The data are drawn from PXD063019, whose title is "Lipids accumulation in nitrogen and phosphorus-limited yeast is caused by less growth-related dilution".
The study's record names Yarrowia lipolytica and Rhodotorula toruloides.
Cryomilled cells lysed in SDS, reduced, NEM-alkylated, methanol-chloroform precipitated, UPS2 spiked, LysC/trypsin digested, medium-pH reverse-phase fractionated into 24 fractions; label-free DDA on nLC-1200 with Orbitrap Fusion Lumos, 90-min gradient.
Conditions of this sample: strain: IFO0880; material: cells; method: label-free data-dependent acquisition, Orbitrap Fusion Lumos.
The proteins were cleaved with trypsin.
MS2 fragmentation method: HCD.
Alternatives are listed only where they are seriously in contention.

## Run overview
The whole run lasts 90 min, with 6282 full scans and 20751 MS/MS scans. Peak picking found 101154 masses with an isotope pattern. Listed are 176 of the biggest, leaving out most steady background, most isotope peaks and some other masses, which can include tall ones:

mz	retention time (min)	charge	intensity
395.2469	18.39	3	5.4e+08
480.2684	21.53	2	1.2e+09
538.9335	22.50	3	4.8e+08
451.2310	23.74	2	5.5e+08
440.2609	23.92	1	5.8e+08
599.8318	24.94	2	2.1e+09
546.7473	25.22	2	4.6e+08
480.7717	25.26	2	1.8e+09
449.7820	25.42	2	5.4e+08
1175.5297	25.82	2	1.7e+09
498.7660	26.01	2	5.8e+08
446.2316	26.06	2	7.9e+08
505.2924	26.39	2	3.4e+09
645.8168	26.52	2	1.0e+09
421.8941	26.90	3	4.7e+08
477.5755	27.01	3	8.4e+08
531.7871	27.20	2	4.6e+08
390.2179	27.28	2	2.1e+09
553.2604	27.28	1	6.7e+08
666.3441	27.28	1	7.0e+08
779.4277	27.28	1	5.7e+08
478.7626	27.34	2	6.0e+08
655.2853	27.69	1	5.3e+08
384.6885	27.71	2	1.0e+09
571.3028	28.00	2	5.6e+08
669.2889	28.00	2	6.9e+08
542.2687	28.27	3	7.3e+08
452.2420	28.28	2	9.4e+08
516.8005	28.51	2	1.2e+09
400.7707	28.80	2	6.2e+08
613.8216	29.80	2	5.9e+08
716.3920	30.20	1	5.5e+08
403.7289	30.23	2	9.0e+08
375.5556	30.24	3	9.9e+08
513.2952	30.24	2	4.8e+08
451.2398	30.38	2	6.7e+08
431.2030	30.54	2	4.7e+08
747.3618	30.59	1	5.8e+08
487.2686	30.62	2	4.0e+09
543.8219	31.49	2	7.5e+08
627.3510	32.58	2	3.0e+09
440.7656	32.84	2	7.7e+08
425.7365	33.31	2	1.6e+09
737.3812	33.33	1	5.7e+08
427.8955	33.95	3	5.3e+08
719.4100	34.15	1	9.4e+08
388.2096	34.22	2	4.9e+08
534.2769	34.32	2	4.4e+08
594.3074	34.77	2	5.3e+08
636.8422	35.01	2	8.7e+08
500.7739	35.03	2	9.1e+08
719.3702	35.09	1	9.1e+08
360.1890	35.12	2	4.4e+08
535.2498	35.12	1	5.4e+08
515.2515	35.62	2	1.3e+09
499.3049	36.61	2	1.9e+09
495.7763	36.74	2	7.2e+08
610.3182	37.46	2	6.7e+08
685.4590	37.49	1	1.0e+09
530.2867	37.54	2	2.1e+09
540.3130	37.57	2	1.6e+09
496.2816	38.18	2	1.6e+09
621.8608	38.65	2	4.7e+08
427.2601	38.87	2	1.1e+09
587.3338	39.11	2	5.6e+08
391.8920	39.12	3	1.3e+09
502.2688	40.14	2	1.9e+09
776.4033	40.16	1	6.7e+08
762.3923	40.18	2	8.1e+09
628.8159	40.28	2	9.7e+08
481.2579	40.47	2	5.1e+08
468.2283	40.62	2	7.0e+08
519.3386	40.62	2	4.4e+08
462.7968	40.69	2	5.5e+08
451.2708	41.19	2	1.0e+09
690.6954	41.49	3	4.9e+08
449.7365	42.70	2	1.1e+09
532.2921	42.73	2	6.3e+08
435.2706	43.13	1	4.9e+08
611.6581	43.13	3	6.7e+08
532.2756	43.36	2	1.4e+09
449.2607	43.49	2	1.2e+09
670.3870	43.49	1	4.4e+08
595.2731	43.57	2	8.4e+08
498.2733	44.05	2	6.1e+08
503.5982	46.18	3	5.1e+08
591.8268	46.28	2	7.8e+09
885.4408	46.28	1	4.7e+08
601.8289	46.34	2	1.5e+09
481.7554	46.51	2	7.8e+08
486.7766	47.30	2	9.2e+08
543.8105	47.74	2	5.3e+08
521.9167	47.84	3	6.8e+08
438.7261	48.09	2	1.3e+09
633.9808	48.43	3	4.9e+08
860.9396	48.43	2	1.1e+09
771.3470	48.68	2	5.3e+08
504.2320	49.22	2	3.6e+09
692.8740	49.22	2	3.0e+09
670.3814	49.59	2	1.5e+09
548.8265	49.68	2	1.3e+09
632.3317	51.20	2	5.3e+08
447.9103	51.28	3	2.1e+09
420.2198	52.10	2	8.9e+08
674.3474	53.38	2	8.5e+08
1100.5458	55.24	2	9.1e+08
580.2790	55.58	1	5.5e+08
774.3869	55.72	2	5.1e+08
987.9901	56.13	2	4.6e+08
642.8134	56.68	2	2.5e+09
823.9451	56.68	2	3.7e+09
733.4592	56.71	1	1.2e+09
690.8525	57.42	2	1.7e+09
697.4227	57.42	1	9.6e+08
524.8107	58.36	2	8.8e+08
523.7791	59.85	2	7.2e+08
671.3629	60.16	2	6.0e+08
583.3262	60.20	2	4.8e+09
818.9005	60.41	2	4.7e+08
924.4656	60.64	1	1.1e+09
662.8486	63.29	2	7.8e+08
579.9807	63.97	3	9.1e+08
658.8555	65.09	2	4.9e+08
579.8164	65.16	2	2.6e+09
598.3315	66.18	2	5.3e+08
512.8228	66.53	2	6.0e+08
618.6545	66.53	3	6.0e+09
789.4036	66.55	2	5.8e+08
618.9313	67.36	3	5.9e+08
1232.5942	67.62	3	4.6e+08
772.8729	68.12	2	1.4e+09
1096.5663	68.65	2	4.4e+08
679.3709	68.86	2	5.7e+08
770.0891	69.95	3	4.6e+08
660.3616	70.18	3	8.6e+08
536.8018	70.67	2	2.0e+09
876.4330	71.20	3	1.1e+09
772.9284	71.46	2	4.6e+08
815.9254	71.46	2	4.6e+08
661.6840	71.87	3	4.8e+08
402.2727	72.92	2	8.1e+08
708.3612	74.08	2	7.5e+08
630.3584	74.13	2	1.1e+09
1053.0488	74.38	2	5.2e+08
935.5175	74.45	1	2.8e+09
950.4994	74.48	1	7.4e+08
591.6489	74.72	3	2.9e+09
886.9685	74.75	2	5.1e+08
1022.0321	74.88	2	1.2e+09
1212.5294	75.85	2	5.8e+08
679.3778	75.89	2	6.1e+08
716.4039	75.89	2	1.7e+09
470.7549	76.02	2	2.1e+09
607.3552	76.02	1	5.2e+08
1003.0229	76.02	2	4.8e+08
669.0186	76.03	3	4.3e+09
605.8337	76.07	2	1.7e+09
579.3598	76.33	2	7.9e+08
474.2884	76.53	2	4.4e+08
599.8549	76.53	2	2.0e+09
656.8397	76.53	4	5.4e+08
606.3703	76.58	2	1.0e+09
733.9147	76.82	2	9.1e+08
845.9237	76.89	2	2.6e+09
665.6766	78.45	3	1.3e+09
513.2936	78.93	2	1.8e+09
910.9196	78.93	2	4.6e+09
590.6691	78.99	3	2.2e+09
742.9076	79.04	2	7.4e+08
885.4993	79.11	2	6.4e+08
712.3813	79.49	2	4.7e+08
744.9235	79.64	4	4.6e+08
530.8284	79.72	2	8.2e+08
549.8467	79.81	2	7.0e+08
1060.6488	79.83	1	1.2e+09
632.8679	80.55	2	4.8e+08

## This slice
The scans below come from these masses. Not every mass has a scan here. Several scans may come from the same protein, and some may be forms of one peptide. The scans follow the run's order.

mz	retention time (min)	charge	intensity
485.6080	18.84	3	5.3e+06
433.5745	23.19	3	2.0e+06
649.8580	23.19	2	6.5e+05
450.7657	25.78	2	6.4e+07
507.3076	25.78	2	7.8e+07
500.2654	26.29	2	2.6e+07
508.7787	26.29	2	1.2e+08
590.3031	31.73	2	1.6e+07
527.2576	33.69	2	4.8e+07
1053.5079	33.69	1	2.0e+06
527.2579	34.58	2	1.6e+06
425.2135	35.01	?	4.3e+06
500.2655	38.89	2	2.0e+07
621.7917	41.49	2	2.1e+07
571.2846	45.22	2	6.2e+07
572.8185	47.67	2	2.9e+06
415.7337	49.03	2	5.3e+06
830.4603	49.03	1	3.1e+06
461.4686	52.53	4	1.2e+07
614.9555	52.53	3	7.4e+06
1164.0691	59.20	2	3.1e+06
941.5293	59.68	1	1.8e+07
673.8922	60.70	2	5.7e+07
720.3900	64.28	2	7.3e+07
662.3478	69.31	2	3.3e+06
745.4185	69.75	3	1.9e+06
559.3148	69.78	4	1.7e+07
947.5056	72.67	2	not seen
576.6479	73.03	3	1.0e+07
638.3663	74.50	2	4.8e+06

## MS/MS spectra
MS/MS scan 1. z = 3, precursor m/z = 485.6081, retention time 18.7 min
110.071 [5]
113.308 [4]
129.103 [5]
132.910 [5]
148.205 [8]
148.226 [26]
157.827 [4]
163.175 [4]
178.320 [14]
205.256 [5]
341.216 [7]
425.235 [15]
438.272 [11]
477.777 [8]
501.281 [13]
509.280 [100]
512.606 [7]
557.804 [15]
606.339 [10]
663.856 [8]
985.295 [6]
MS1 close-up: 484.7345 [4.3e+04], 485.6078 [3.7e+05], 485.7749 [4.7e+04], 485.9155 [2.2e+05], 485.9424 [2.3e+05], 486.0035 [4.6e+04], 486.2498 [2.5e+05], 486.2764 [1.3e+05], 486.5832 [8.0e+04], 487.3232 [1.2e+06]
Fragment assignments:
  341.216 y3+ +PPK
  438.272 y4+ +P
  477.777 y10++
  501.281 b4+
  425.235 b8++
  509.280 b10++ +PA
  557.804 b11++ +P
  606.339 b12++ +P
  129.103 y1-H2O+
What it could be:
* RESKPPGPPAPPPK	probable
Protein: Eukaryotic translation initiation factor 3 subunit E (FGENESH: predicted gene_5.312, A0A0K3CI66)

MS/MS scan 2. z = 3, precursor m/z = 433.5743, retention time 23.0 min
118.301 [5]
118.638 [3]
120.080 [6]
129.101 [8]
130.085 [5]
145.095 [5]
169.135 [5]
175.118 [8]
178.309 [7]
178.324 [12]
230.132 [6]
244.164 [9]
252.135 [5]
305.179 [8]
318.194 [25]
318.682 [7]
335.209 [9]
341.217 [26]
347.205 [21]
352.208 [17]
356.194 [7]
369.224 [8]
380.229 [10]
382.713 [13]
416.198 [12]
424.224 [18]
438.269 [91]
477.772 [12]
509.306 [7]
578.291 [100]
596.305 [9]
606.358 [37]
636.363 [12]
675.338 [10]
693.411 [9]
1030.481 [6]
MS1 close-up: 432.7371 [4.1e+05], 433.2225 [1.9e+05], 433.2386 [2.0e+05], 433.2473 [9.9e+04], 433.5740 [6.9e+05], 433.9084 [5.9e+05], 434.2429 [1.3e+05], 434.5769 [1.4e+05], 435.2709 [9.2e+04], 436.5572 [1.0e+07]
Compared with scan 1, the neutral mass is about 156.10 Da lighter. Recurring here: scan 1's y3+, y4+ and y10++.
Fragment assignments:
  244.164 y2+ +PK
  341.217 y3+ +P
  438.269 y4+ +P
  509.306 y5+ +A
  606.358 y6+ +P
  352.208 y7++ +P
  477.772 y10++ +PPG
  596.305 b6+
  129.101 y1-H2O+
  130.085 y1-NH3+
  578.291 b6-H2O+
  675.338 b7-H2O+
  252.135 internal-PPG
  380.229 internal-KPPG
What it could be:
* ESKPPGPPAPPPK	secure
Protein: Eukaryotic translation initiation factor 3 subunit E (FGENESH: predicted gene_5.312, A0A0K3CI66)

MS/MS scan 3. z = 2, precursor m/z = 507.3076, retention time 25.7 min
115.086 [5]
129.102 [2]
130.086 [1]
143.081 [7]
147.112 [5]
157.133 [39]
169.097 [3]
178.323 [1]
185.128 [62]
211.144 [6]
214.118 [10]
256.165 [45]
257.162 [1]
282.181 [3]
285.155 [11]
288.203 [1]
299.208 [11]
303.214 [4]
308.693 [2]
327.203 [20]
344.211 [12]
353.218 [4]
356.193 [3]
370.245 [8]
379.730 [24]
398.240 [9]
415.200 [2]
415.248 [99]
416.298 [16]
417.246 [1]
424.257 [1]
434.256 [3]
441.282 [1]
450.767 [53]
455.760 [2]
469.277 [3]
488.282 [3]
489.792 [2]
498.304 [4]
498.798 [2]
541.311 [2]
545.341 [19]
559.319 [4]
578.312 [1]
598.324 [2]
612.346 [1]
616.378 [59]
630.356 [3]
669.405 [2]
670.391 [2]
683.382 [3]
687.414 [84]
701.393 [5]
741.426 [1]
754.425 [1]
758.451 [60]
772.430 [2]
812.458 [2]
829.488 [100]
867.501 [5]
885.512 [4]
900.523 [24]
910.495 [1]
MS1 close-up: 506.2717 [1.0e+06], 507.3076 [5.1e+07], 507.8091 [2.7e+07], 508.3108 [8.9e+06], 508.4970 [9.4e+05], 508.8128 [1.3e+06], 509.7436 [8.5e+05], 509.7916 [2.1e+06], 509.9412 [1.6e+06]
Fragment assignments:
  147.112 y1+ +K
  303.214 y2+ +R
  416.298 y3+ +L
  545.341 y4+ +E
  616.378 y5+ +A
  308.693 y5++
  687.414 y6+ +A
  344.211 y6++
  758.451 y7+ +A
  379.730 y7++
  829.488 y8+ +A
  415.248 y8++
  900.523 y9+ +A
  450.767 y9++
  185.128 b2+ +LA
  256.165 b3+ +A
  327.203 b4+ +A
  398.240 b5+ +A
  469.277 b6+ +A
  598.324 b7+ +E
  867.501 b9+ +LR
  434.256 b9++
  129.102 y1-H2O+
  130.086 y1-NH3+
  669.405 y6-H2O+
  670.391 y6-NH3+
  741.426 y7-NH3+
  812.458 y8-NH3+
  157.133 a2+
  299.208 a4+
  370.245 a5+
  441.282 a6+
  498.304 p-H2O++
  498.798 p-NH3++
  115.086 internal-AA-CO
  143.081 internal-AA
  214.118 internal-AAA
  285.155 internal-AAAA
What it could be:
* LAAAAAELRK	secure
Protein: Mitochondrial import inner membrane translocase subunit TIM44 (RHTO0S_01e15258g, A0A061AEZ6)

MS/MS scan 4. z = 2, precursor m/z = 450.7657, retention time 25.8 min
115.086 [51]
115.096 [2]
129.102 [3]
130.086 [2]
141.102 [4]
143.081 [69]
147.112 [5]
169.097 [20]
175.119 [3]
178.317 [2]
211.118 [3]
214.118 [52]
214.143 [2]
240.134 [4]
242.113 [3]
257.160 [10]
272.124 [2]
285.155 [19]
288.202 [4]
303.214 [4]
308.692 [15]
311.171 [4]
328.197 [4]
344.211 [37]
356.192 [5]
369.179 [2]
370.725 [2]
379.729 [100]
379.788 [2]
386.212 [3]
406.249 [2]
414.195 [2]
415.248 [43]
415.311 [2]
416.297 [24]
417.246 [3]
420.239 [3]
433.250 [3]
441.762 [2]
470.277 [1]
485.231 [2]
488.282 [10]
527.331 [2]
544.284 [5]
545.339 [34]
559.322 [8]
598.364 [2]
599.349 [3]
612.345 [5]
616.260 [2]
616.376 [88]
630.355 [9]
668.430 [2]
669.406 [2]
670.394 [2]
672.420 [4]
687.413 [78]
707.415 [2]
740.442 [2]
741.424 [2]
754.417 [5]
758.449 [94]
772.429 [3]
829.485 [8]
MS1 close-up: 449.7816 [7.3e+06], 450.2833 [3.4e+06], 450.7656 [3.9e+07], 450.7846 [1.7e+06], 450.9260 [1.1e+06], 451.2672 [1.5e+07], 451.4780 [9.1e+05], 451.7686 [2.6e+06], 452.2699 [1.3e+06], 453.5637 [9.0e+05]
Compared with scan 3, this peptide measures about 113.08 Da lighter. The two peak together, so the shorter may have broken off the longer in the ion source. The peaks in common include scan 3's y5+, y5++, y6+, y6++, y7+, y7++, y8+ and y8++. Shifted by that mass: that scan's b3+ to 143.081 (b2+ here), b4+ to 214.118 (b3+ here), b5+ to 285.155 (b4+ here), b6+ to 356.192 (b5+ here), b7+ to 485.231 (b6+ here).
Fragment assignments:
  147.112 y1+ +K
  303.214 y2+ +R
  416.297 y3+ +L
  545.339 y4+ +E
  616.376 y5+ +A
  308.692 y5++
  687.413 y6+ +A
  344.211 y6++
  758.449 y7+ +A
  379.729 y7++
  829.485 y8+ +A
  415.248 y8++
  143.081 b2+ +AA
  214.118 b3+ +A
  285.155 b4+ +A
  356.192 b5+ +A
  485.231 b6+ +E
  754.417 b8+ +LR
  129.102 y1-H2O+
  130.086 y1-NH3+
  527.331 y4-H2O+
  598.364 y5-H2O+
  599.349 y5-NH3+
  669.406 y6-H2O+
  740.442 y7-H2O+
  741.424 y7-NH3+
  370.725 y7-H2O++
  115.086 a2+
  257.160 a4+
  328.197 a5+
  441.762 p-H2O++
  272.124 internal-AAE
What it could be:
* AAAAAELRK	secure
Protein: Mitochondrial import inner membrane translocase subunit TIM44 (RHTO0S_01e15258g, A0A061AEZ6)

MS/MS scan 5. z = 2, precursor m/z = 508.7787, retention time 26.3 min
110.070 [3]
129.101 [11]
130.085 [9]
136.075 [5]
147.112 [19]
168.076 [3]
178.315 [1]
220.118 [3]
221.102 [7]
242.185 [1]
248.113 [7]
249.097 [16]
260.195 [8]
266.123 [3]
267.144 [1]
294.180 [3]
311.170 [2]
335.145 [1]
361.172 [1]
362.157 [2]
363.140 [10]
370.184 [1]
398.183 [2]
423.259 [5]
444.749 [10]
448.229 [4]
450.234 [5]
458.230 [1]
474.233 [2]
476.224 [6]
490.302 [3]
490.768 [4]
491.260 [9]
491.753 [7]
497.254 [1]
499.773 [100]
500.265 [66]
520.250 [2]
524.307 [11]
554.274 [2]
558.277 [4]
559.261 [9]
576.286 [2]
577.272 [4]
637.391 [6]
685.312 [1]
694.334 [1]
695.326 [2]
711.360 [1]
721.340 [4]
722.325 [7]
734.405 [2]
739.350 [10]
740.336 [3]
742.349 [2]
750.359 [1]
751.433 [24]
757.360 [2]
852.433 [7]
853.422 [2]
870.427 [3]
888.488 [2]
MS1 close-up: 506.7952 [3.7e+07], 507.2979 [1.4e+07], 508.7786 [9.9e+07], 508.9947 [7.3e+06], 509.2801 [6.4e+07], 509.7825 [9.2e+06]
Fragment assignments:
  147.112 y1+ +K
  260.195 y2+ +L
  423.259 y3+ +Y
  524.307 y4+ +T
  637.391 y5+ +L
  751.433 y6+ +N
  888.488 y7+ +H
  444.749 y7++
  266.123 b2+ +QH
  757.360 b6+
  129.101 y1-H2O+
  130.085 y1-NH3+
  242.185 y2-H2O+
  734.405 y6-NH3+
  248.113 b2-H2O+
  249.097 b2-NH3+
  362.157 b3-H2O+
  363.140 b3-NH3+
  476.224 b4-NH3+
  576.286 b5-H2O+
  577.272 b5-NH3+
  739.350 b6-H2O+
  740.336 b6-NH3+
  852.433 b7-H2O+
  853.422 b7-NH3+
  499.773 p-H2O++
  500.265 p-NH3++
  110.070 imm(H)
  136.075 imm(Y)
What it could be:
* QHNLTYLK	secure
Protein: Eukaryotic translation initiation factor 3 subunit E (FGENESH: predicted gene_5.312, A0A0K3CI66)

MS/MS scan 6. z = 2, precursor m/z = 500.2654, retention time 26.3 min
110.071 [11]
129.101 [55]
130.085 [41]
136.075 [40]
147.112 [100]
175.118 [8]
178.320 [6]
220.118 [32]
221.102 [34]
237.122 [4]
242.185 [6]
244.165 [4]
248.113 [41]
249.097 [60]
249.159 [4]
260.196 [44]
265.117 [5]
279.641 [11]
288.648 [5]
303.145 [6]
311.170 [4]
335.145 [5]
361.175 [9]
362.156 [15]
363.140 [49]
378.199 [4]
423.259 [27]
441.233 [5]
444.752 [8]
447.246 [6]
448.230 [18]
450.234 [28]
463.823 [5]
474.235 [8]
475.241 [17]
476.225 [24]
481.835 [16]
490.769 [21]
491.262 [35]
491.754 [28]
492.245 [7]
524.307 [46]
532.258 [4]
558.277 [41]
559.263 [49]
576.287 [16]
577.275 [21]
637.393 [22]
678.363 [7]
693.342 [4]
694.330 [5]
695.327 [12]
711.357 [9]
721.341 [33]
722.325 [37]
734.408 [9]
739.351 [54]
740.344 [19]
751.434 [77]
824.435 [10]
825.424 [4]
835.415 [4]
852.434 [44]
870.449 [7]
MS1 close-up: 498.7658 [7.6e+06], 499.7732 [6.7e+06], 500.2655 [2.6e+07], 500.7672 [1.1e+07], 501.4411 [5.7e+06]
Against scan 5, the neutral mass is about 17.03 Da lighter. The peaks in common include that scan's y1+, y2+, y3+, y4+, y5+, y6+ and y7++. Shifted by that mass: scan 5's b2+ to 249.097, b6+ to 740.344.
Fragment assignments:
  147.112 y1+ +K
  260.196 y2+ +L
  423.259 y3+ +Y
  524.307 y4+ +T
  637.393 y5+ +L
  751.434 y6+ +N
  444.752 y7++ +H
  249.097 b2+ +[-17.0265]-QH
  363.140 b3+ +N
  476.225 b4+ +L
  577.275 b5+ +T
  740.344 b6+ +Y
  129.101 y1-H2O+
  130.085 y1-NH3+
  242.185 y2-H2O+
  734.408 y6-NH3+
  559.263 b5-H2O+
  722.325 b6-H2O+
  362.156 b6-NH3++
  835.415 b7-H2O+
  221.102 a2+
  335.145 a3+
  448.230 a4+
  491.262 p-H2O++
  491.754 p-NH3++
  237.122 internal-TY-CO
  265.117 internal-TY
  378.199 internal-LTY
  492.245 internal-NLTY
  110.071 imm(H)
  136.075 imm(Y)
What it could be:
* [-17.0265]-QHNLTYLK	secure
Protein: Eukaryotic translation initiation factor 3 subunit E (FGENESH: predicted gene_5.312, A0A0K3CI66)

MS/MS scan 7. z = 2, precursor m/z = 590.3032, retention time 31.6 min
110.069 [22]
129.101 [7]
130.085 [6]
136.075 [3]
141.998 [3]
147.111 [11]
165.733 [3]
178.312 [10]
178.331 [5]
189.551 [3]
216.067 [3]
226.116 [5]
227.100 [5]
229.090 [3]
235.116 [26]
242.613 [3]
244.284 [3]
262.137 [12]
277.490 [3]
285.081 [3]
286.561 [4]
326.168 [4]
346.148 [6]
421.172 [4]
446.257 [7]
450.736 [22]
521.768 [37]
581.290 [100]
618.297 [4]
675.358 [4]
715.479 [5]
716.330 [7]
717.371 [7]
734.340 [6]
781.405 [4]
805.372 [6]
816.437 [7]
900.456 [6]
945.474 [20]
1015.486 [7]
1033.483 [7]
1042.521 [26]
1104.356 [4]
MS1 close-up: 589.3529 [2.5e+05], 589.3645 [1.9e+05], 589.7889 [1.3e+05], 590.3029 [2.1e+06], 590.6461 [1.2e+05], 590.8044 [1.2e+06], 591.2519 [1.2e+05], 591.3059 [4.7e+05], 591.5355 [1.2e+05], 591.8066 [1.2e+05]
Fragment assignments:
  147.111 y1+ +K
  262.137 y2+ +D
  446.257 y4+ +AL
  618.297 y6+ +GD
  717.371 y7+ +V
  816.437 y8+ +V
  945.474 y9+ +E
  1042.521 y10+ +P
  521.768 y10++
  235.116 b2+ +HP
  734.340 b7+
  805.372 b8+ +A
  1033.483 b10+ +LD
  129.101 y1-H2O+
  130.085 y1-NH3+
  346.148 b3-H2O+
  716.330 b7-H2O+
  900.456 b9-H2O+
  1015.486 b10-H2O+
  581.290 p-H2O++
  227.100 internal-PE
  326.168 internal-PEV
  110.069 imm(H)
What it could be:
* HPEVVGDALDK	secure
Protein: Eukaryotic translation initiation factor 3 subunit E (FGENESH: predicted gene_5.312, A0A0K3CI66)

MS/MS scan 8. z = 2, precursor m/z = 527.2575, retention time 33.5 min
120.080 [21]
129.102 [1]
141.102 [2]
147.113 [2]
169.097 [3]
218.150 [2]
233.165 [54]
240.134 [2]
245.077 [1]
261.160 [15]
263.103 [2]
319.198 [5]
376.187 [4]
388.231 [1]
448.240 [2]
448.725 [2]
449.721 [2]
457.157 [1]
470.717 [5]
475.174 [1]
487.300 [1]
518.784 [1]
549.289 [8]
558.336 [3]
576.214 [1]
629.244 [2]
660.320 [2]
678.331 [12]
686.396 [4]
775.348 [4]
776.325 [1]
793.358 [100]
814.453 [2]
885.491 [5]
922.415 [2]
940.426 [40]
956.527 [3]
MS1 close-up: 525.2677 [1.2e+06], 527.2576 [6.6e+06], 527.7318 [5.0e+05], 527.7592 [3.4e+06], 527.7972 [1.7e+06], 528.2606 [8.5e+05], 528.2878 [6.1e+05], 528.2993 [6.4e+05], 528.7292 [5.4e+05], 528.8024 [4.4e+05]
Fragment assignments:
  147.113 y1+ +K
  218.150 y2+ +A
  319.198 y3+ +T
  448.240 y4+ +E
  549.289 y5+ +T
  678.331 y6+ +E
  793.358 y7+ +D
  940.426 y8+ +F
  470.717 y8++
  261.160 b2+ +LF
  376.187 b3+ +D
  129.102 y1-H2O+
  660.320 y6-H2O+
  775.348 y7-H2O+
  776.325 y7-NH3+
  922.415 y8-H2O+
  233.165 a2+
  245.077 internal-DE
  263.103 internal-FD
  120.080 imm(F)
What it could be:
* LFDETETAK	secure
Protein: Mitochondrial import inner membrane translocase subunit TIM44 (RHTO0S_01e15258g, A0A061AEZ6)

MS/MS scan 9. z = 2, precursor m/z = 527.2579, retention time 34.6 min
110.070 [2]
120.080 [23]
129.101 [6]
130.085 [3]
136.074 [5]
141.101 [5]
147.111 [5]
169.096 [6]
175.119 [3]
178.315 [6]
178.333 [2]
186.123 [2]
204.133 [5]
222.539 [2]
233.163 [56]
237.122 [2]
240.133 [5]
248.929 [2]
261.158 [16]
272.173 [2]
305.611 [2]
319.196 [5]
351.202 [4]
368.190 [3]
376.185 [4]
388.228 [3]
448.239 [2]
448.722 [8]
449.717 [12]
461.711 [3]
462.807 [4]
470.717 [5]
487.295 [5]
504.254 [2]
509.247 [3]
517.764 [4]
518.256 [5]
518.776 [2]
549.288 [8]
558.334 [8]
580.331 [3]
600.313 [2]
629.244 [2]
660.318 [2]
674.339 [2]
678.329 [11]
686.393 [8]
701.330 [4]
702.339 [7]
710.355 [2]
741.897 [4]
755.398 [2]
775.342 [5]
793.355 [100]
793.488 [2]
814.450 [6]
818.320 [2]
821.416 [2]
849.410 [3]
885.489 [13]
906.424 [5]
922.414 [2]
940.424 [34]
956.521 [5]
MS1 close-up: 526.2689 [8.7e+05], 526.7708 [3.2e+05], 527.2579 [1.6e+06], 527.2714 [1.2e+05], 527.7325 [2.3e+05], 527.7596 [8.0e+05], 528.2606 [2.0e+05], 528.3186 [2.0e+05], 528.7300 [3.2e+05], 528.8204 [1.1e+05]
Same precursor as scan 8. The peaks in common include scan 8's y1+, y3+, y4+, y5+, y6+, y7+, y8+ and y8++.
Fragment assignments:
  147.111 y1+ +K
  319.196 y3+ +TA
  448.239 y4+ +E
  549.288 y5+ +T
  678.329 y6+ +E
  793.355 y7+ +D
  940.424 y8+ +F
  470.717 y8++
  261.158 b2+ +LF
  376.185 b3+ +D
  129.101 y1-H2O+
  130.085 y1-NH3+
  660.318 y6-H2O+
  775.342 y7-H2O+
  922.414 y8-H2O+
  461.711 y8-H2O++
  233.163 a2+
  518.256 p-H2O++
  120.080 imm(F)
What it could be:
* LFDETETAK	secure
Protein: Mitochondrial import inner membrane translocase subunit TIM44 (RHTO0S_01e15258g, A0A061AEZ6)

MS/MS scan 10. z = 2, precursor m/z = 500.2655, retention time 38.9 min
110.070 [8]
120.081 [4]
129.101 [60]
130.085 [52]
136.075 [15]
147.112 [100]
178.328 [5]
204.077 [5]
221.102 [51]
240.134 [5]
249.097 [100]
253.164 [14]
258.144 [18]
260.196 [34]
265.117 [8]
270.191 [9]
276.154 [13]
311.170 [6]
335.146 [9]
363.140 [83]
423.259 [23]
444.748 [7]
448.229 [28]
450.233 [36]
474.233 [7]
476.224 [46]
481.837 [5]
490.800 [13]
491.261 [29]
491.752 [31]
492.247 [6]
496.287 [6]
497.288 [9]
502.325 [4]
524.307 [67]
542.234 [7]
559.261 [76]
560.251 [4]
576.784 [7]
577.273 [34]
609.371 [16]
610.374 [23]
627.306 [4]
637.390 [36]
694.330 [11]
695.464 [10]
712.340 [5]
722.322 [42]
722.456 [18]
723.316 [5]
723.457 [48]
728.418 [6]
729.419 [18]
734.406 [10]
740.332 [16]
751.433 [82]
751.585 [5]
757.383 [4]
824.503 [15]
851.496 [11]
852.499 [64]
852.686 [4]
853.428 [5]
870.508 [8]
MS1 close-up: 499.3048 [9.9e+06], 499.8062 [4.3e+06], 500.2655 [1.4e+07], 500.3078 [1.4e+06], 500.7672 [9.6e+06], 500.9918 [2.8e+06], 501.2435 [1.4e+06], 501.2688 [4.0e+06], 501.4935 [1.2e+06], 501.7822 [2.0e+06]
Same precursor as scan 6, but 13 min later. Recurring here: scan 6's b6+, y1+, y2+, y3+, y4+, y5+, y6+ and y7++.
Fragment assignments:
  147.112 y1+ +K
  260.196 y2+ +L
  423.259 y3+ +Y
  524.307 y4+ +T
  637.390 y5+ +L
  751.433 y6+ +N
  444.748 y7++ +H
  249.097 b2+ +[-17.0265]-QH
  363.140 b3+ +N
  476.224 b4+ +L
  577.273 b5+ +T
  740.332 b6+ +Y
  853.428 b7+ +L
  129.101 y1-H2O+
  130.085 y1-NH3+
  734.406 y6-NH3+
  559.261 b5-H2O+
  560.251 b5-NH3+
  722.322 b6-H2O+
  723.316 b6-NH3+
  221.102 a2+
  335.146 a3+
  448.229 a4+
  712.340 a6+
  491.261 p-H2O++
  491.752 p-NH3++
  265.117 internal-TY
  492.247 internal-NLTY
  110.070 imm(H)
  136.075 imm(Y)
What it could be:
* [-17.0265]-QHNLTYLK	secure
Protein: Eukaryotic translation initiation factor 3 subunit E (FGENESH: predicted gene_5.312, A0A0K3CI66)

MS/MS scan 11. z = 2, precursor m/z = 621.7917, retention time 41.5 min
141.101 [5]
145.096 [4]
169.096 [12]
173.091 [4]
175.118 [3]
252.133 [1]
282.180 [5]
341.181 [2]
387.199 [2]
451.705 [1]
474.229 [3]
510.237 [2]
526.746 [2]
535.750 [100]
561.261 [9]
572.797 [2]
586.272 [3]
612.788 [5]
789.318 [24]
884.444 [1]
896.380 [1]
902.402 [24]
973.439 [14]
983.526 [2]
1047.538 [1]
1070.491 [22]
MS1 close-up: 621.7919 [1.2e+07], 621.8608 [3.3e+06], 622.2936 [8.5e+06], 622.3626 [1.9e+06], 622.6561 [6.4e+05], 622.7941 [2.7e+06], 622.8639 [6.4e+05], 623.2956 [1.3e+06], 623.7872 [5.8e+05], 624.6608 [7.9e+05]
Fragment assignments:
  175.118 y1+ +R
  387.199 y3+ +PD
  474.229 y4+ +S
  561.261 y5+ +S
  789.318 y6+ +C[+125.0477]
  902.402 y7+ +L
  451.705 y7++
  973.439 y8+ +A
  1070.491 y9+ +P
  535.750 y9++
  586.272 y10++ +T
  173.091 b2+ +AT
  341.181 b4+ +PA
  526.746 y9-H2O++
  252.133 b3-H2O+
  145.096 a2+
  612.788 p-H2O++
  141.101 internal-PA-CO
  169.096 internal-PA
  282.180 internal-PAL
  510.237 internal-PALC[+125.0477]
What it could be:
* ATPALC[+125.0477]SSPDR	secure
Protein: Eukaryotic translation initiation factor 3 subunit E (FGENESH: predicted gene_5.312, A0A0K3CI66)

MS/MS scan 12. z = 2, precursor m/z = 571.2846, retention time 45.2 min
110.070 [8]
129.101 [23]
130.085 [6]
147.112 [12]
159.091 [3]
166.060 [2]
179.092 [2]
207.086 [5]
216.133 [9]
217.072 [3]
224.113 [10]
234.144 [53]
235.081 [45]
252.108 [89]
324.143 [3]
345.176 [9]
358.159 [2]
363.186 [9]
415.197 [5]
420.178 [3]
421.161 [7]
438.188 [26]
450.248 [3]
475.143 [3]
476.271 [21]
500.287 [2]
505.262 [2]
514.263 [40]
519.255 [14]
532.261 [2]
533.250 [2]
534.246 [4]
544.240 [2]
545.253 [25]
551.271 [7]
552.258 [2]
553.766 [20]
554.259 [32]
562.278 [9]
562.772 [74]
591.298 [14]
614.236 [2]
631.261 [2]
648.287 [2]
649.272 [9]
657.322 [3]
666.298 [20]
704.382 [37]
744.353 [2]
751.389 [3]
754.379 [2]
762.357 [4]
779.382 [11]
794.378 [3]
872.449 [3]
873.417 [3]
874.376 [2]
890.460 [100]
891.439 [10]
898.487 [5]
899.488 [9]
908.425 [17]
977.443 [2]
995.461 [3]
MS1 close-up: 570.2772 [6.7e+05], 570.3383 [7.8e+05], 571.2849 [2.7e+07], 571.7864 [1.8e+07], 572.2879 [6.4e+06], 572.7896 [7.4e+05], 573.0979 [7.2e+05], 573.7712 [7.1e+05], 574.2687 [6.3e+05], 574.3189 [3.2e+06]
Fragment assignments:
  147.112 y1+ +K
  234.144 y2+ +S
  363.186 y3+ +E
  476.271 y4+ +I
  591.298 y5+ +D
  704.382 y6+ +L
  890.460 y7+ +W
  514.263 y8++ +H
  252.108 b2+ +NH
  438.188 b3+ +W
  551.271 b4+ +L
  666.298 b5+ +D
  779.382 b6+ +I
  908.425 b7+ +E
  995.461 b8+ +S
  129.101 y1-H2O+
  130.085 y1-NH3+
  216.133 y2-H2O+
  345.176 y3-H2O+
  872.449 y7-H2O+
  505.262 y8-H2O++
  235.081 b2-NH3+
  420.178 b3-H2O+
  421.161 b3-NH3+
  534.246 b4-NH3+
  648.287 b5-H2O+
  649.272 b5-NH3+
  762.357 b6-NH3+
  977.443 b8-H2O+
  224.113 a2+
  751.389 a6+
  562.278 p-H2O++
  562.772 p-NH3++
  324.143 internal-HW
  358.159 internal-DIE
  415.197 internal-WLD
  552.258 internal-HWLD
  110.070 imm(H)
  159.091 imm(W)
What it could be:
* NHWLDIESK	secure
Protein: Eukaryotic translation initiation factor 3 subunit E (FGENESH: predicted gene_5.312, A0A0K3CI66)

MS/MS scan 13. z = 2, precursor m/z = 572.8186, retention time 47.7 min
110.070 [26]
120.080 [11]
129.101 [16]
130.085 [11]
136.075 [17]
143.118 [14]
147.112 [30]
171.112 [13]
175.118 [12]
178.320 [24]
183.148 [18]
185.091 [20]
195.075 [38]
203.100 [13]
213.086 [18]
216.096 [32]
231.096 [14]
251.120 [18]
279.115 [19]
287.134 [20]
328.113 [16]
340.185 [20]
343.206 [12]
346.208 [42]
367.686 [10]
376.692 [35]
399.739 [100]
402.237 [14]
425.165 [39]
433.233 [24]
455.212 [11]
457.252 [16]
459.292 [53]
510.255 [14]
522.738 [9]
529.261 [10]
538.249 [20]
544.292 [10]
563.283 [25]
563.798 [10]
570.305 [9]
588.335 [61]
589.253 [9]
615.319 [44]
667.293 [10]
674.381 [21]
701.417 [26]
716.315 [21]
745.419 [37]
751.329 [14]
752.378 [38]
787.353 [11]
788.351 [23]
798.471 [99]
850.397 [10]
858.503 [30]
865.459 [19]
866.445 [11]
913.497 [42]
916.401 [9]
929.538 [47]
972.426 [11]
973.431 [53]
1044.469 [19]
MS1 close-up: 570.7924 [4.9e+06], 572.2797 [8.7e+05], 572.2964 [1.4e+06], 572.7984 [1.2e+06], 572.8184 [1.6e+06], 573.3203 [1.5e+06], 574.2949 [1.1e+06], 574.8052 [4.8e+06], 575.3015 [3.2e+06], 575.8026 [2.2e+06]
Fragment assignments:
  175.118 y1+ +R
  674.381 y6+
  745.419 y7+ +A
  858.503 y8+ +L
  929.538 y9+ +A
  216.096 b2+ +SQ
  287.134 b3+ +A
What it could be:
* SQALASAIEVR	probable
Protein: Eukaryotic translation initiation factor 3 subunit E (FGENESH: predicted gene_5.312, A0A0K3CI66)

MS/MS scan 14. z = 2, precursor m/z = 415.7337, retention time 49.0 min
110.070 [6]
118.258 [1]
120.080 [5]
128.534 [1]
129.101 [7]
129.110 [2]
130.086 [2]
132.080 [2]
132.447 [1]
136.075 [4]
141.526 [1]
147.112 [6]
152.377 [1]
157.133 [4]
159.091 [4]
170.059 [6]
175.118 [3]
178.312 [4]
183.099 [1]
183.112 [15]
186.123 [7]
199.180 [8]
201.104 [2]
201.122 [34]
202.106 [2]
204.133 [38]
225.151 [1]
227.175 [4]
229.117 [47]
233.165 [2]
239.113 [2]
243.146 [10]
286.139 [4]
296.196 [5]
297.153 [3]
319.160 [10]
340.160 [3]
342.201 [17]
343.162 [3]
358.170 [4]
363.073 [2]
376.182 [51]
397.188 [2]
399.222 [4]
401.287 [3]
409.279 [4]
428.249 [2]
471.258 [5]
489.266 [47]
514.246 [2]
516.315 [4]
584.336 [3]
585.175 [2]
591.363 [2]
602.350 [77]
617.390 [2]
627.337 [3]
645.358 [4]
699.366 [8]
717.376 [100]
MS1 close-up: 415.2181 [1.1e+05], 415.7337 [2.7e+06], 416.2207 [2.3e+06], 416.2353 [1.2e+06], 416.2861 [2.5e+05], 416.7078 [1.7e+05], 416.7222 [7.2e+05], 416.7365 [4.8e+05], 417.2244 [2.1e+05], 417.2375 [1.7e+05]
Fragment assignments:
  147.112 y1+ +K
  204.133 y2+ +G
  319.160 y3+ +D
  376.182 y4+ +G
  489.266 y5+ +L
  602.350 y6+ +L
  717.376 y7+ +D
  229.117 b2+ +ID
  342.201 b3+ +L
  627.337 b6+ +LGD
  129.101 y1-H2O+
  130.086 y1-NH3+
  186.123 y2-H2O+
  358.170 y4-H2O+
  471.258 y5-H2O+
  584.336 y6-H2O+
  699.366 y7-H2O+
  201.122 a2+
  199.180 internal-LL-CO
  227.175 internal-LL
  286.139 internal-LGD
  343.162 internal-LGDG
  399.222 internal-DLLG
What it could be:
* IDLLGDGK	secure
Protein: Eukaryotic translation initiation factor 3 subunit E (FGENESH: predicted gene_5.312, A0A0K3CI66)

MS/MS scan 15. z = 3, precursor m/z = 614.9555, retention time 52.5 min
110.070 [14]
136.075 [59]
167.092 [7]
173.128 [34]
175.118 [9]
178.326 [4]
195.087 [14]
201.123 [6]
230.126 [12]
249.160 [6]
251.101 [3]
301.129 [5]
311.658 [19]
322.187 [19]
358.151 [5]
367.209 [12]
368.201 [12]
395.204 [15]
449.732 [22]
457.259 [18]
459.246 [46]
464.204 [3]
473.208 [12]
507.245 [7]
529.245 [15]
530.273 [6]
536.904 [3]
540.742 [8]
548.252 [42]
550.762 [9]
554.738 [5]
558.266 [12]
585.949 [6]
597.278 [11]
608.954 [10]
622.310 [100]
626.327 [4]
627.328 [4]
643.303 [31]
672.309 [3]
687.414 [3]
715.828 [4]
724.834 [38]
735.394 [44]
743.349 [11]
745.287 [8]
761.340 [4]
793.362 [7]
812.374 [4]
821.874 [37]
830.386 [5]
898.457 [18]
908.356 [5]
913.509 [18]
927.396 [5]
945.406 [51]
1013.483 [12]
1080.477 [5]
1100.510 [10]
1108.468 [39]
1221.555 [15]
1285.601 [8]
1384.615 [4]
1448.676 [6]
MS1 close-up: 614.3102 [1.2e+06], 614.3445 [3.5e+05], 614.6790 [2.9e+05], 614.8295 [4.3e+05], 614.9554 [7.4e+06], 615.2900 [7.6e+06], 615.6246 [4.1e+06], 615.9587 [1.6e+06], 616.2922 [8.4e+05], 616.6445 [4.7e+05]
Fragment assignments:
  175.118 y1+ +R
  322.187 y2+ +F
  459.246 y3+ +H
  230.126 y3++
  622.310 y4+ +Y
  311.658 y4++
  735.394 y5+ +L
  368.201 y5++
  898.457 y6+ +Y
  449.732 y6++
  1013.483 y7+ +D
  507.245 y7++
  1100.510 y8+ +S
  550.762 y8++
  1285.601 y11+ +GGA
  643.303 y11++
  724.834 y12++ +Y
  793.362 y13++ +H
  529.245 y13+++
  821.874 y14++ +G
  548.252 y14+++
  585.949 y15+++ +I
  201.123 b2+ +SI
  395.204 b4+ +GH
  558.266 b5+ +Y
  672.309 b7+ +GG
  743.349 b8+ +A
  830.386 b9+ +S
  945.406 b10+ +D
  473.208 b10++
  1108.468 b11+ +Y
  554.738 b11++
  1221.555 b12+ +L
  1384.615 b13+ +Y
  761.340 b14++ +H
  715.828 y12-H2O++
  597.278 b6-H2O+
  812.374 b9-H2O+
  927.396 b10-H2O+
  464.204 b10-H2O++
  173.128 a2+
  367.209 a4+
  530.273 a5+
  1080.477 a11+
  608.954 p-H2O+++
  167.092 internal-GH-CO
  195.087 internal-GH
  301.129 internal-HY
  358.151 internal-GHY
  110.070 imm(H)
  136.075 imm(Y)
What it could be:
* SIGHYGGASDYLYHFR	secure
Protein: Eukaryotic translation initiation factor 3 subunit E (FGENESH: predicted gene_5.312, A0A0K3CI66)

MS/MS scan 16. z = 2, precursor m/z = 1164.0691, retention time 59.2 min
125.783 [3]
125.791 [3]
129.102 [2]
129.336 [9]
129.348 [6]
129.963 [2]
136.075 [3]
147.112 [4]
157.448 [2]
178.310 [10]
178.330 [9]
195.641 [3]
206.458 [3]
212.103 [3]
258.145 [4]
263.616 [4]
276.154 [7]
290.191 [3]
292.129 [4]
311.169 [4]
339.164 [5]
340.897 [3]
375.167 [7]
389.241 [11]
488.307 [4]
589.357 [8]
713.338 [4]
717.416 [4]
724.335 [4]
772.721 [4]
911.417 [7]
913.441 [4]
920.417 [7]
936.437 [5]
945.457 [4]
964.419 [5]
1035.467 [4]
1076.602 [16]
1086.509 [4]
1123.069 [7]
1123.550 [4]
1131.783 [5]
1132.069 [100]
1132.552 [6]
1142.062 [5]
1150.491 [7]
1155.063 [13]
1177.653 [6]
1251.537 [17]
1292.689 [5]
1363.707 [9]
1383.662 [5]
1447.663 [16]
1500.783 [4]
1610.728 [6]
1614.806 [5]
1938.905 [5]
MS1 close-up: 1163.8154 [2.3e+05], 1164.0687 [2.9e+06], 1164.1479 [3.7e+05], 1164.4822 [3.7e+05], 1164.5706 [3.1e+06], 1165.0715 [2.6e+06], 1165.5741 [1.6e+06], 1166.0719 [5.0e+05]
Fragment assignments:
  147.112 y1+ +K
  276.154 y2+ +E
  389.241 y3+ +I
  488.307 y4+ +V
  589.357 y5+ +T
  717.416 y6+ +Q
  1076.602 y9+ +PVY
  1177.653 y10+ +T
  1292.689 y11+ +D
  1363.707 y12+ +A
  1500.783 y13+ +H
  1614.806 y14+ +N
  945.457 y16++ +QM[+15.9949]
  339.164 b3+ +[-17.0265]-QNI
  713.338 b6+ +VQM[+15.9949]
  964.419 b8+ +NH
  1035.467 b9+ +A
  1150.491 b10+ +D
  1251.537 b11+ +T
  1447.663 b13+ +PV
  724.335 b13++
  1610.728 b14+ +Y
  920.417 b16++ +QT
  1938.905 b17+ +V
  129.102 y1-H2O+
  258.145 y2-H2O+
  936.437 y16-H2O++
  1383.662 b13-CH4SO+
  911.417 b16-H2O++
  311.169 a3+
  1132.069 p-CH4SO++
  1155.063 p-H2O++
  292.129 internal-YQ
  375.167 internal-VQM[+15.9949]
  136.075 imm(Y)
What it could be:
* [-17.0265]-QNIVQM[+15.9949]NHADTPVYQTVIEK	secure
Protein: Eukaryotic translation initiation factor 3 subunit E (FGENESH: predicted gene_5.312, A0A0K3CI66)

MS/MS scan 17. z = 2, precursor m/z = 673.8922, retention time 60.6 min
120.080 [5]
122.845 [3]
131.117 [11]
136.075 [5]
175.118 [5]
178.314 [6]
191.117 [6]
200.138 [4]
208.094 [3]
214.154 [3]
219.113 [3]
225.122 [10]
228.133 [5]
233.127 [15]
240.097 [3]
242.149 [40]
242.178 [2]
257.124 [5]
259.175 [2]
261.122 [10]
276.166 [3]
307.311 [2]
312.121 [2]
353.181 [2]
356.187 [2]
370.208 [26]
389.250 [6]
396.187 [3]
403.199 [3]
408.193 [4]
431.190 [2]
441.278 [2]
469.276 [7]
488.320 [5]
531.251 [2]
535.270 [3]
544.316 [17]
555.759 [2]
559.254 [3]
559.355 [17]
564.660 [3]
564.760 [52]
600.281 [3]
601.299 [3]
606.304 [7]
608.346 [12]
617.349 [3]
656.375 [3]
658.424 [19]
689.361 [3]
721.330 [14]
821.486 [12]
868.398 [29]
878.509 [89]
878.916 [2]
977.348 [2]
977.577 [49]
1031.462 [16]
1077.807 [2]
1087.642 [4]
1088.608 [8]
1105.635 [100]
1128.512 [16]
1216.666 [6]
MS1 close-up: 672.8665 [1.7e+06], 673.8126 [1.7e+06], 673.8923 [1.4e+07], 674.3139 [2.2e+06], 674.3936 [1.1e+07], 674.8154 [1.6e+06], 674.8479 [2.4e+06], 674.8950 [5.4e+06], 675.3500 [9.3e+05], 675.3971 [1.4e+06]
Fragment assignments:
  175.118 y1+ +R
  276.166 y2+ +T
  389.250 y3+ +L
  488.320 y4+ +V
  559.355 y5+ +A
  658.424 y6+ +V
  821.486 y7+ +Y
  878.509 y8+ +G
  977.577 y9+ +V
  1105.635 y10+ +Q
  617.349 y11++ +Q
  242.149 b2+ +IQ
  370.208 b3+ +Q
  469.276 b4+ +V
  689.361 b6+ +GY
  1088.608 y10-NH3+
  544.316 y10-H2O++
  1216.666 y11-NH3+
  608.346 y11-H2O++
  225.122 b2-NH3+
  353.181 b3-NH3+
  214.154 a2+
  441.278 a4+
  200.138 internal-QV-CO
  228.133 internal-QV
  257.124 internal-QQ
  136.075 imm(Y)
What it could be:
* IQQVGYVAVLTR	secure
Protein: Mitochondrial import inner membrane translocase subunit TIM44 (RHTO0S_01e15258g, A0A061AEZ6)

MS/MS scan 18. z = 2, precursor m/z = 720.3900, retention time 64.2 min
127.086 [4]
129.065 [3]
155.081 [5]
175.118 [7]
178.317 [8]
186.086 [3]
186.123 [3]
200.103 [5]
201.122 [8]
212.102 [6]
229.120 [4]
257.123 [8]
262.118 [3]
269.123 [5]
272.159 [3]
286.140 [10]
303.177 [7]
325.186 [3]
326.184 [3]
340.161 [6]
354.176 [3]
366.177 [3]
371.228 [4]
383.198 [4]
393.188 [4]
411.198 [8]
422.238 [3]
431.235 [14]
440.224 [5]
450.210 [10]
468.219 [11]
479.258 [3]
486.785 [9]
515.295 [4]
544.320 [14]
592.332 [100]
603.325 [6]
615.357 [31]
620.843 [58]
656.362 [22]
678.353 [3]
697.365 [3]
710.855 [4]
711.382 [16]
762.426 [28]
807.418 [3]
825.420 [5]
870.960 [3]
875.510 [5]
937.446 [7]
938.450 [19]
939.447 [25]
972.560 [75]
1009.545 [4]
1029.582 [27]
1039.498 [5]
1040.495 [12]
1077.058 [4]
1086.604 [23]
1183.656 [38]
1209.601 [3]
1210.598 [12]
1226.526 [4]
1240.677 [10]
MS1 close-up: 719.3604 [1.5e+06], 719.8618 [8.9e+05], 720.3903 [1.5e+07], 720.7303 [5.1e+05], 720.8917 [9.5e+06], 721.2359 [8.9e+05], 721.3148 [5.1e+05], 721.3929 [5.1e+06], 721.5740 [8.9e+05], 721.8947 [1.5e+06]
Fragment assignments:
  175.118 y1+ +R
  303.177 y2+ +Q
  431.235 y3+ +Q
  544.320 y4+ +L
  615.357 y5+ +A
  762.426 y6+ +F
  875.510 y7+ +L
  972.560 y8+ +P
  486.785 y8++
  1029.582 y9+ +G
  515.295 y9++
  1086.604 y10+ +G
  1183.656 y11+ +P
  592.332 y11++
  1240.677 y12+ +G
  620.843 y12++
  656.362 y13++ +A
  129.065 b2+ +GA
  200.103 b3+ +A
  257.123 b4+ +G
  354.176 b5+ +P
  411.198 b6+ +G
  468.219 b7+ +G
  678.353 b9+ +PL
  825.420 b10+ +F
  1009.545 b12+ +AL
  393.188 b6-H2O+
  450.210 b7-H2O+
  807.418 b10-H2O+
  326.184 a5+
  440.224 a7+
  711.382 p-H2O++
  127.086 internal-GP-CO
  155.081 internal-GP
  212.102 internal-GPG
  269.123 internal-GPGG
  325.186 internal-GGPL
  422.238 internal-PGGPL
What it could be:
* GAAGPGGPLFALQQR	secure
Protein: Eukaryotic translation initiation factor 3 subunit E (FGENESH: predicted gene_5.312, A0A0K3CI66)

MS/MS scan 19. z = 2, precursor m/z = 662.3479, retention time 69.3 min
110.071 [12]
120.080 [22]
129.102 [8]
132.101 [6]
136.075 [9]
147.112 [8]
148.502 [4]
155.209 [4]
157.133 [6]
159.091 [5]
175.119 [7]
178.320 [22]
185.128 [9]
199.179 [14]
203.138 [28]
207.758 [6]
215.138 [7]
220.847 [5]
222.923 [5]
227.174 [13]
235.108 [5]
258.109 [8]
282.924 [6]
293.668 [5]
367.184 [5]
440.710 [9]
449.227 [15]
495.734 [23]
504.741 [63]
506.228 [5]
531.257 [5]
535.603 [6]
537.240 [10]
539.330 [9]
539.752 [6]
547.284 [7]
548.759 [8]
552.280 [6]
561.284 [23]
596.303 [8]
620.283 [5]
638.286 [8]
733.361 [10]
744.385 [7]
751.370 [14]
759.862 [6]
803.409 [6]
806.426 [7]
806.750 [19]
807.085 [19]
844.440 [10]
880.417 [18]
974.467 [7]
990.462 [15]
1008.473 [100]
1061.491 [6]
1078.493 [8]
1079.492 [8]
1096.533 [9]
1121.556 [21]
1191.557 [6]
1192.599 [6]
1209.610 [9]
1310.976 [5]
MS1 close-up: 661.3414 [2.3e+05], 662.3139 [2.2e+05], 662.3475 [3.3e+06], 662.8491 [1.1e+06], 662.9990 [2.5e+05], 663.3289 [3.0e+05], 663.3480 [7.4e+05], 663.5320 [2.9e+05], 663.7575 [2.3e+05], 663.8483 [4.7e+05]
Fragment assignments:
  132.101 y1+ +L
  203.138 y2+ +A
  537.240 b5+
  638.286 b6+ +T
  751.370 b7+ +L
  880.417 b8+ +E
  440.710 b8++
  1008.473 b9+ +Q
  504.741 b9++
  1121.556 b10+ +I
  561.284 b10++
  1192.599 b11+ +A
  185.128 y2-H2O+
  620.283 b6-H2O+
  733.361 b7-H2O+
  367.184 b7-H2O++
  990.462 b9-H2O+
  495.734 b9-H2O++
  552.280 b10-H2O++
  215.138 internal-TL
  258.109 internal-EQ
  110.071 imm(H)
What it could be:
* ENHGVTLEQIAL	secure
Protein: Eukaryotic translation initiation factor 3 subunit E (FGENESH: predicted gene_5.312, A0A0K3CI66)

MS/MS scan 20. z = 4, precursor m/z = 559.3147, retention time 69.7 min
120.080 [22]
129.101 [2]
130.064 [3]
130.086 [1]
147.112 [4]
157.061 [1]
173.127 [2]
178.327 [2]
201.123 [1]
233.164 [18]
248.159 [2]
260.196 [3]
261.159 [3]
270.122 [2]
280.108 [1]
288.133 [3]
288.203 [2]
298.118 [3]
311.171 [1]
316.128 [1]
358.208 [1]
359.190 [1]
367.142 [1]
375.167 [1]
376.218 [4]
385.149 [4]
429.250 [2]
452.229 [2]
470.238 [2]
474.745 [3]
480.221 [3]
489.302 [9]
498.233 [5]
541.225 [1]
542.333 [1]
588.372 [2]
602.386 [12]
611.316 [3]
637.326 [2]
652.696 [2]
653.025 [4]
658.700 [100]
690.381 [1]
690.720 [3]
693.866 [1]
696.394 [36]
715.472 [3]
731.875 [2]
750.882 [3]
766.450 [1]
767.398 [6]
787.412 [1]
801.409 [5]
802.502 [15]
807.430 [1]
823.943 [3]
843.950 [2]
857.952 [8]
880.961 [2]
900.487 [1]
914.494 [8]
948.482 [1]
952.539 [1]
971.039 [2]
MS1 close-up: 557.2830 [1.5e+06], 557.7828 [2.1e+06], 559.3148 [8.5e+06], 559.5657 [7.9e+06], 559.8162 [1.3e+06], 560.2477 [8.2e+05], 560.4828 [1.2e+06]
Fragment assignments:
  147.112 y1+ +K
  260.196 y2+ +L
  588.372 y5+ +NTL
  766.450 y13++
  658.700 y17+++
  696.394 y18+++ +L
  261.159 b2+ +FL
  731.875 b12++
  767.398 b13++ +A
  823.943 b14++ +L
  880.961 b15++ +N
  129.101 y1-H2O+
  130.086 y1-NH3+
  233.164 a2+
  120.080 imm(F)
What it could be:
* FLGNRDNNIRYVALNTLLK	secure
Protein: AP-1 complex subunit gamma (FGENESH: predicted gene_10.167, A0A0K3CII3)

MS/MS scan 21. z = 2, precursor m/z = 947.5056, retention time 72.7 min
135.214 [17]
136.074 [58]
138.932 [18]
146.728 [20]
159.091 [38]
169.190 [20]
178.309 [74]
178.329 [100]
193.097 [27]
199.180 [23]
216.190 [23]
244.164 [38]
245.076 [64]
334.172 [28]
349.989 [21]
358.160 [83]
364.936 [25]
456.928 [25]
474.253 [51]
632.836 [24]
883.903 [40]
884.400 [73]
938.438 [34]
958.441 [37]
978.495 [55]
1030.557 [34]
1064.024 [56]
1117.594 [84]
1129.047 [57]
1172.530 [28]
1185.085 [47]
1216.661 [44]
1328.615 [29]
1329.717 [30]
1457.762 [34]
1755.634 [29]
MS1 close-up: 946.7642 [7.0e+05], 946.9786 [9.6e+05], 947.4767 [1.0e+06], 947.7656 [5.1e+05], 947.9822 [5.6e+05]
Fragment assignments:
  244.164 y2+ +PK
  1030.557 y10+
  1117.594 y11+ +S
  1216.661 y12+ +V
What it could be:
* FTSTQLVSGVNFQAAVPK	uncertain
Protein: AP-1 complex subunit gamma (FGENESH: predicted gene_10.167, A0A0K3CII3), if the peptide is right

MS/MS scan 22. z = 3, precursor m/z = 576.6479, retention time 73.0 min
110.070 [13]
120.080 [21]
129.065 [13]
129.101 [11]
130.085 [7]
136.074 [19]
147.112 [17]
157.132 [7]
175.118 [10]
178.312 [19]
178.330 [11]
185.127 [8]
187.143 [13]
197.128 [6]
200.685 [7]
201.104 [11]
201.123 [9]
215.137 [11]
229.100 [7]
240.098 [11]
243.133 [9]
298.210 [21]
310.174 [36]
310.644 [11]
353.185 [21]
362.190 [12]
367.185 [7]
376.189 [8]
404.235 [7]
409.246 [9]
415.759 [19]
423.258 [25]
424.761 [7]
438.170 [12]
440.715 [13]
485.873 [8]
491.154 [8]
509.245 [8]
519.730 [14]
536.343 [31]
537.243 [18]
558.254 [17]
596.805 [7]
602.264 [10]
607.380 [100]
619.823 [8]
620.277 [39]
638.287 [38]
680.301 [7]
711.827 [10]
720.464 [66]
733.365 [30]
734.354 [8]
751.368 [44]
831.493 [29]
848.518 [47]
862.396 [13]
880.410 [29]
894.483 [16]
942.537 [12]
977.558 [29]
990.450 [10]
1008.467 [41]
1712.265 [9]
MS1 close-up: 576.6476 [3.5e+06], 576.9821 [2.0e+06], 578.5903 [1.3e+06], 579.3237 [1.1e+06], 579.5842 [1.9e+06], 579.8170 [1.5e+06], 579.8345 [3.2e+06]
Against scan 19, this peptide measures about 404.24 Da heavier. Shared peaks include scan 19's b5+, b6+, b7+, b8+, b8++ and b9+. Moved by the same mass: scan 19's y1+ to 536.343 (y4+ here), y2+ to 607.380 (y5+ here).
Fragment assignments:
  147.112 y1+ +K
  310.174 y2+ +Y
  423.258 y3+ +L
  536.343 y4+ +L
  607.380 y5+ +A
  720.464 y6+ +I
  848.518 y7+ +Q
  424.761 y7++
  977.558 y8+ +E
  438.170 b4+
  537.243 b5+ +V
  638.287 b6+ +T
  751.368 b7+ +L
  376.189 b7++
  880.410 b8+ +E
  440.715 b8++
  1008.467 b9+ +Q
  596.805 b11++ +IA
  129.101 y1-H2O+
  130.085 y1-NH3+
  831.493 y7-NH3+
  620.277 b6-H2O+
  310.644 b6-H2O++
  733.365 b7-H2O+
  734.354 b7-NH3+
  367.185 b7-H2O++
  862.396 b8-H2O+
  990.450 b9-H2O+
  509.245 a5+
  157.132 internal-IA-CO
  185.127 internal-IA
  187.143 internal-TL-CO
  197.128 internal-TL-H2O
  201.123 internal-VT
  215.137 internal-TL
  243.133 internal-LE
  298.210 internal-IAL
  110.070 imm(H)
  136.074 imm(Y)
What it could be:
* ENHGVTLEQIALLYK	secure
Protein: Eukaryotic translation initiation factor 3 subunit E (FGENESH: predicted gene_5.312, A0A0K3CI66)

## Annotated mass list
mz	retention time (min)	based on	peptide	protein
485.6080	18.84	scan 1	RESKPPGPPAPPPK	Eukaryotic translation initiation factor 3 subunit E (A0A0K3CI66)
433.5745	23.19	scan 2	ESKPPGPPAPPPK	Eukaryotic translation initiation factor 3 subunit E (A0A0K3CI66)
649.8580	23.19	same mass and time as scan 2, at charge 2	ESKPPGPPAPPPK	Eukaryotic translation initiation factor 3 subunit E (A0A0K3CI66)
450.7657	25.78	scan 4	AAAAAELRK	Mitochondrial import inner membrane translocase subunit TIM44 (A0A061AEZ6)
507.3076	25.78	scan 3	LAAAAAELRK	Mitochondrial import inner membrane translocase subunit TIM44 (A0A061AEZ6)
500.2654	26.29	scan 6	[-17.0265]-QHNLTYLK	Eukaryotic translation initiation factor 3 subunit E (A0A0K3CI66)
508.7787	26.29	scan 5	QHNLTYLK	Eukaryotic translation initiation factor 3 subunit E (A0A0K3CI66)
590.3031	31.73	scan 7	HPEVVGDALDK	Eukaryotic translation initiation factor 3 subunit E (A0A0K3CI66)
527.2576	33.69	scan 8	LFDETETAK	Mitochondrial import inner membrane translocase subunit TIM44 (A0A061AEZ6)
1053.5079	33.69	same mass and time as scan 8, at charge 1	LFDETETAK	Mitochondrial import inner membrane translocase subunit TIM44 (A0A061AEZ6)
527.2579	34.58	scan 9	LFDETETAK	Mitochondrial import inner membrane translocase subunit TIM44 (A0A061AEZ6)
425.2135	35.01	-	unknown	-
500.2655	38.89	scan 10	[-17.0265]-QHNLTYLK	Eukaryotic translation initiation factor 3 subunit E (A0A0K3CI66)
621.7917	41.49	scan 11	ATPALC[+125.0477]SSPDR	Eukaryotic translation initiation factor 3 subunit E (A0A0K3CI66)
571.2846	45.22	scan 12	NHWLDIESK	Eukaryotic translation initiation factor 3 subunit E (A0A0K3CI66)
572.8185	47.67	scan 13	SQALASAIEVR	Eukaryotic translation initiation factor 3 subunit E (A0A0K3CI66)
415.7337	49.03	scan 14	IDLLGDGK	Eukaryotic translation initiation factor 3 subunit E (A0A0K3CI66)
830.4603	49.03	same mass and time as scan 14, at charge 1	IDLLGDGK	Eukaryotic translation initiation factor 3 subunit E (A0A0K3CI66)
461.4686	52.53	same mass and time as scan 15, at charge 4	SIGHYGGASDYLYHFR	Eukaryotic translation initiation factor 3 subunit E (A0A0K3CI66)
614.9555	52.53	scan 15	SIGHYGGASDYLYHFR	Eukaryotic translation initiation factor 3 subunit E (A0A0K3CI66)
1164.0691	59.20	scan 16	[-17.0265]-QNIVQM[+15.9949]NHADTPVYQTVIEK	Eukaryotic translation initiation factor 3 subunit E (A0A0K3CI66)
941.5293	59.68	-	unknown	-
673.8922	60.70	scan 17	IQQVGYVAVLTR	Mitochondrial import inner membrane translocase subunit TIM44 (A0A061AEZ6)
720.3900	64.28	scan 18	GAAGPGGPLFALQQR	Eukaryotic translation initiation factor 3 subunit E (A0A0K3CI66)
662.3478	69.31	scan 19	ENHGVTLEQIAL	Eukaryotic translation initiation factor 3 subunit E (A0A0K3CI66)
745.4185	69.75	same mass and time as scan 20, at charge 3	FLGNRDNNIRYVALNTLLK	AP-1 complex subunit gamma (A0A0K3CII3)
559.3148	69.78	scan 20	FLGNRDNNIRYVALNTLLK	AP-1 complex subunit gamma (A0A0K3CII3)
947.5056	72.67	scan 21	FTSTQLVSGVNFQAAVPK (uncertain)	AP-1 complex subunit gamma (A0A0K3CII3), if the peptide is right
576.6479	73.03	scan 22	ENHGVTLEQIALLYK	Eukaryotic translation initiation factor 3 subunit E (A0A0K3CI66)
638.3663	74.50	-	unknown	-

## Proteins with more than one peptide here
- Scans 1, 2, 5, 6, 7, 10, 11, 12, 13, 14, 15, 16, 18, 19 and 22: 13 peptides of Eukaryotic translation initiation factor 3 subunit E (FGENESH: predicted gene_5.312, A0A0K3CI66). These scans cover residues 215-223, 507-517, 663-673, 730-743, 839-846, 914-936, 943-958, 1002-1016, 1206-1225 and 1233-1243 of its 1306 residues.
- Scans 3, 4, 8, 9 and 17: 4 peptides of Mitochondrial import inner membrane translocase subunit TIM44 (RHTO0S_01e15258g, A0A061AEZ6). These scans cover residues 131-140, 306-314 and 434-445 of its 468 residues.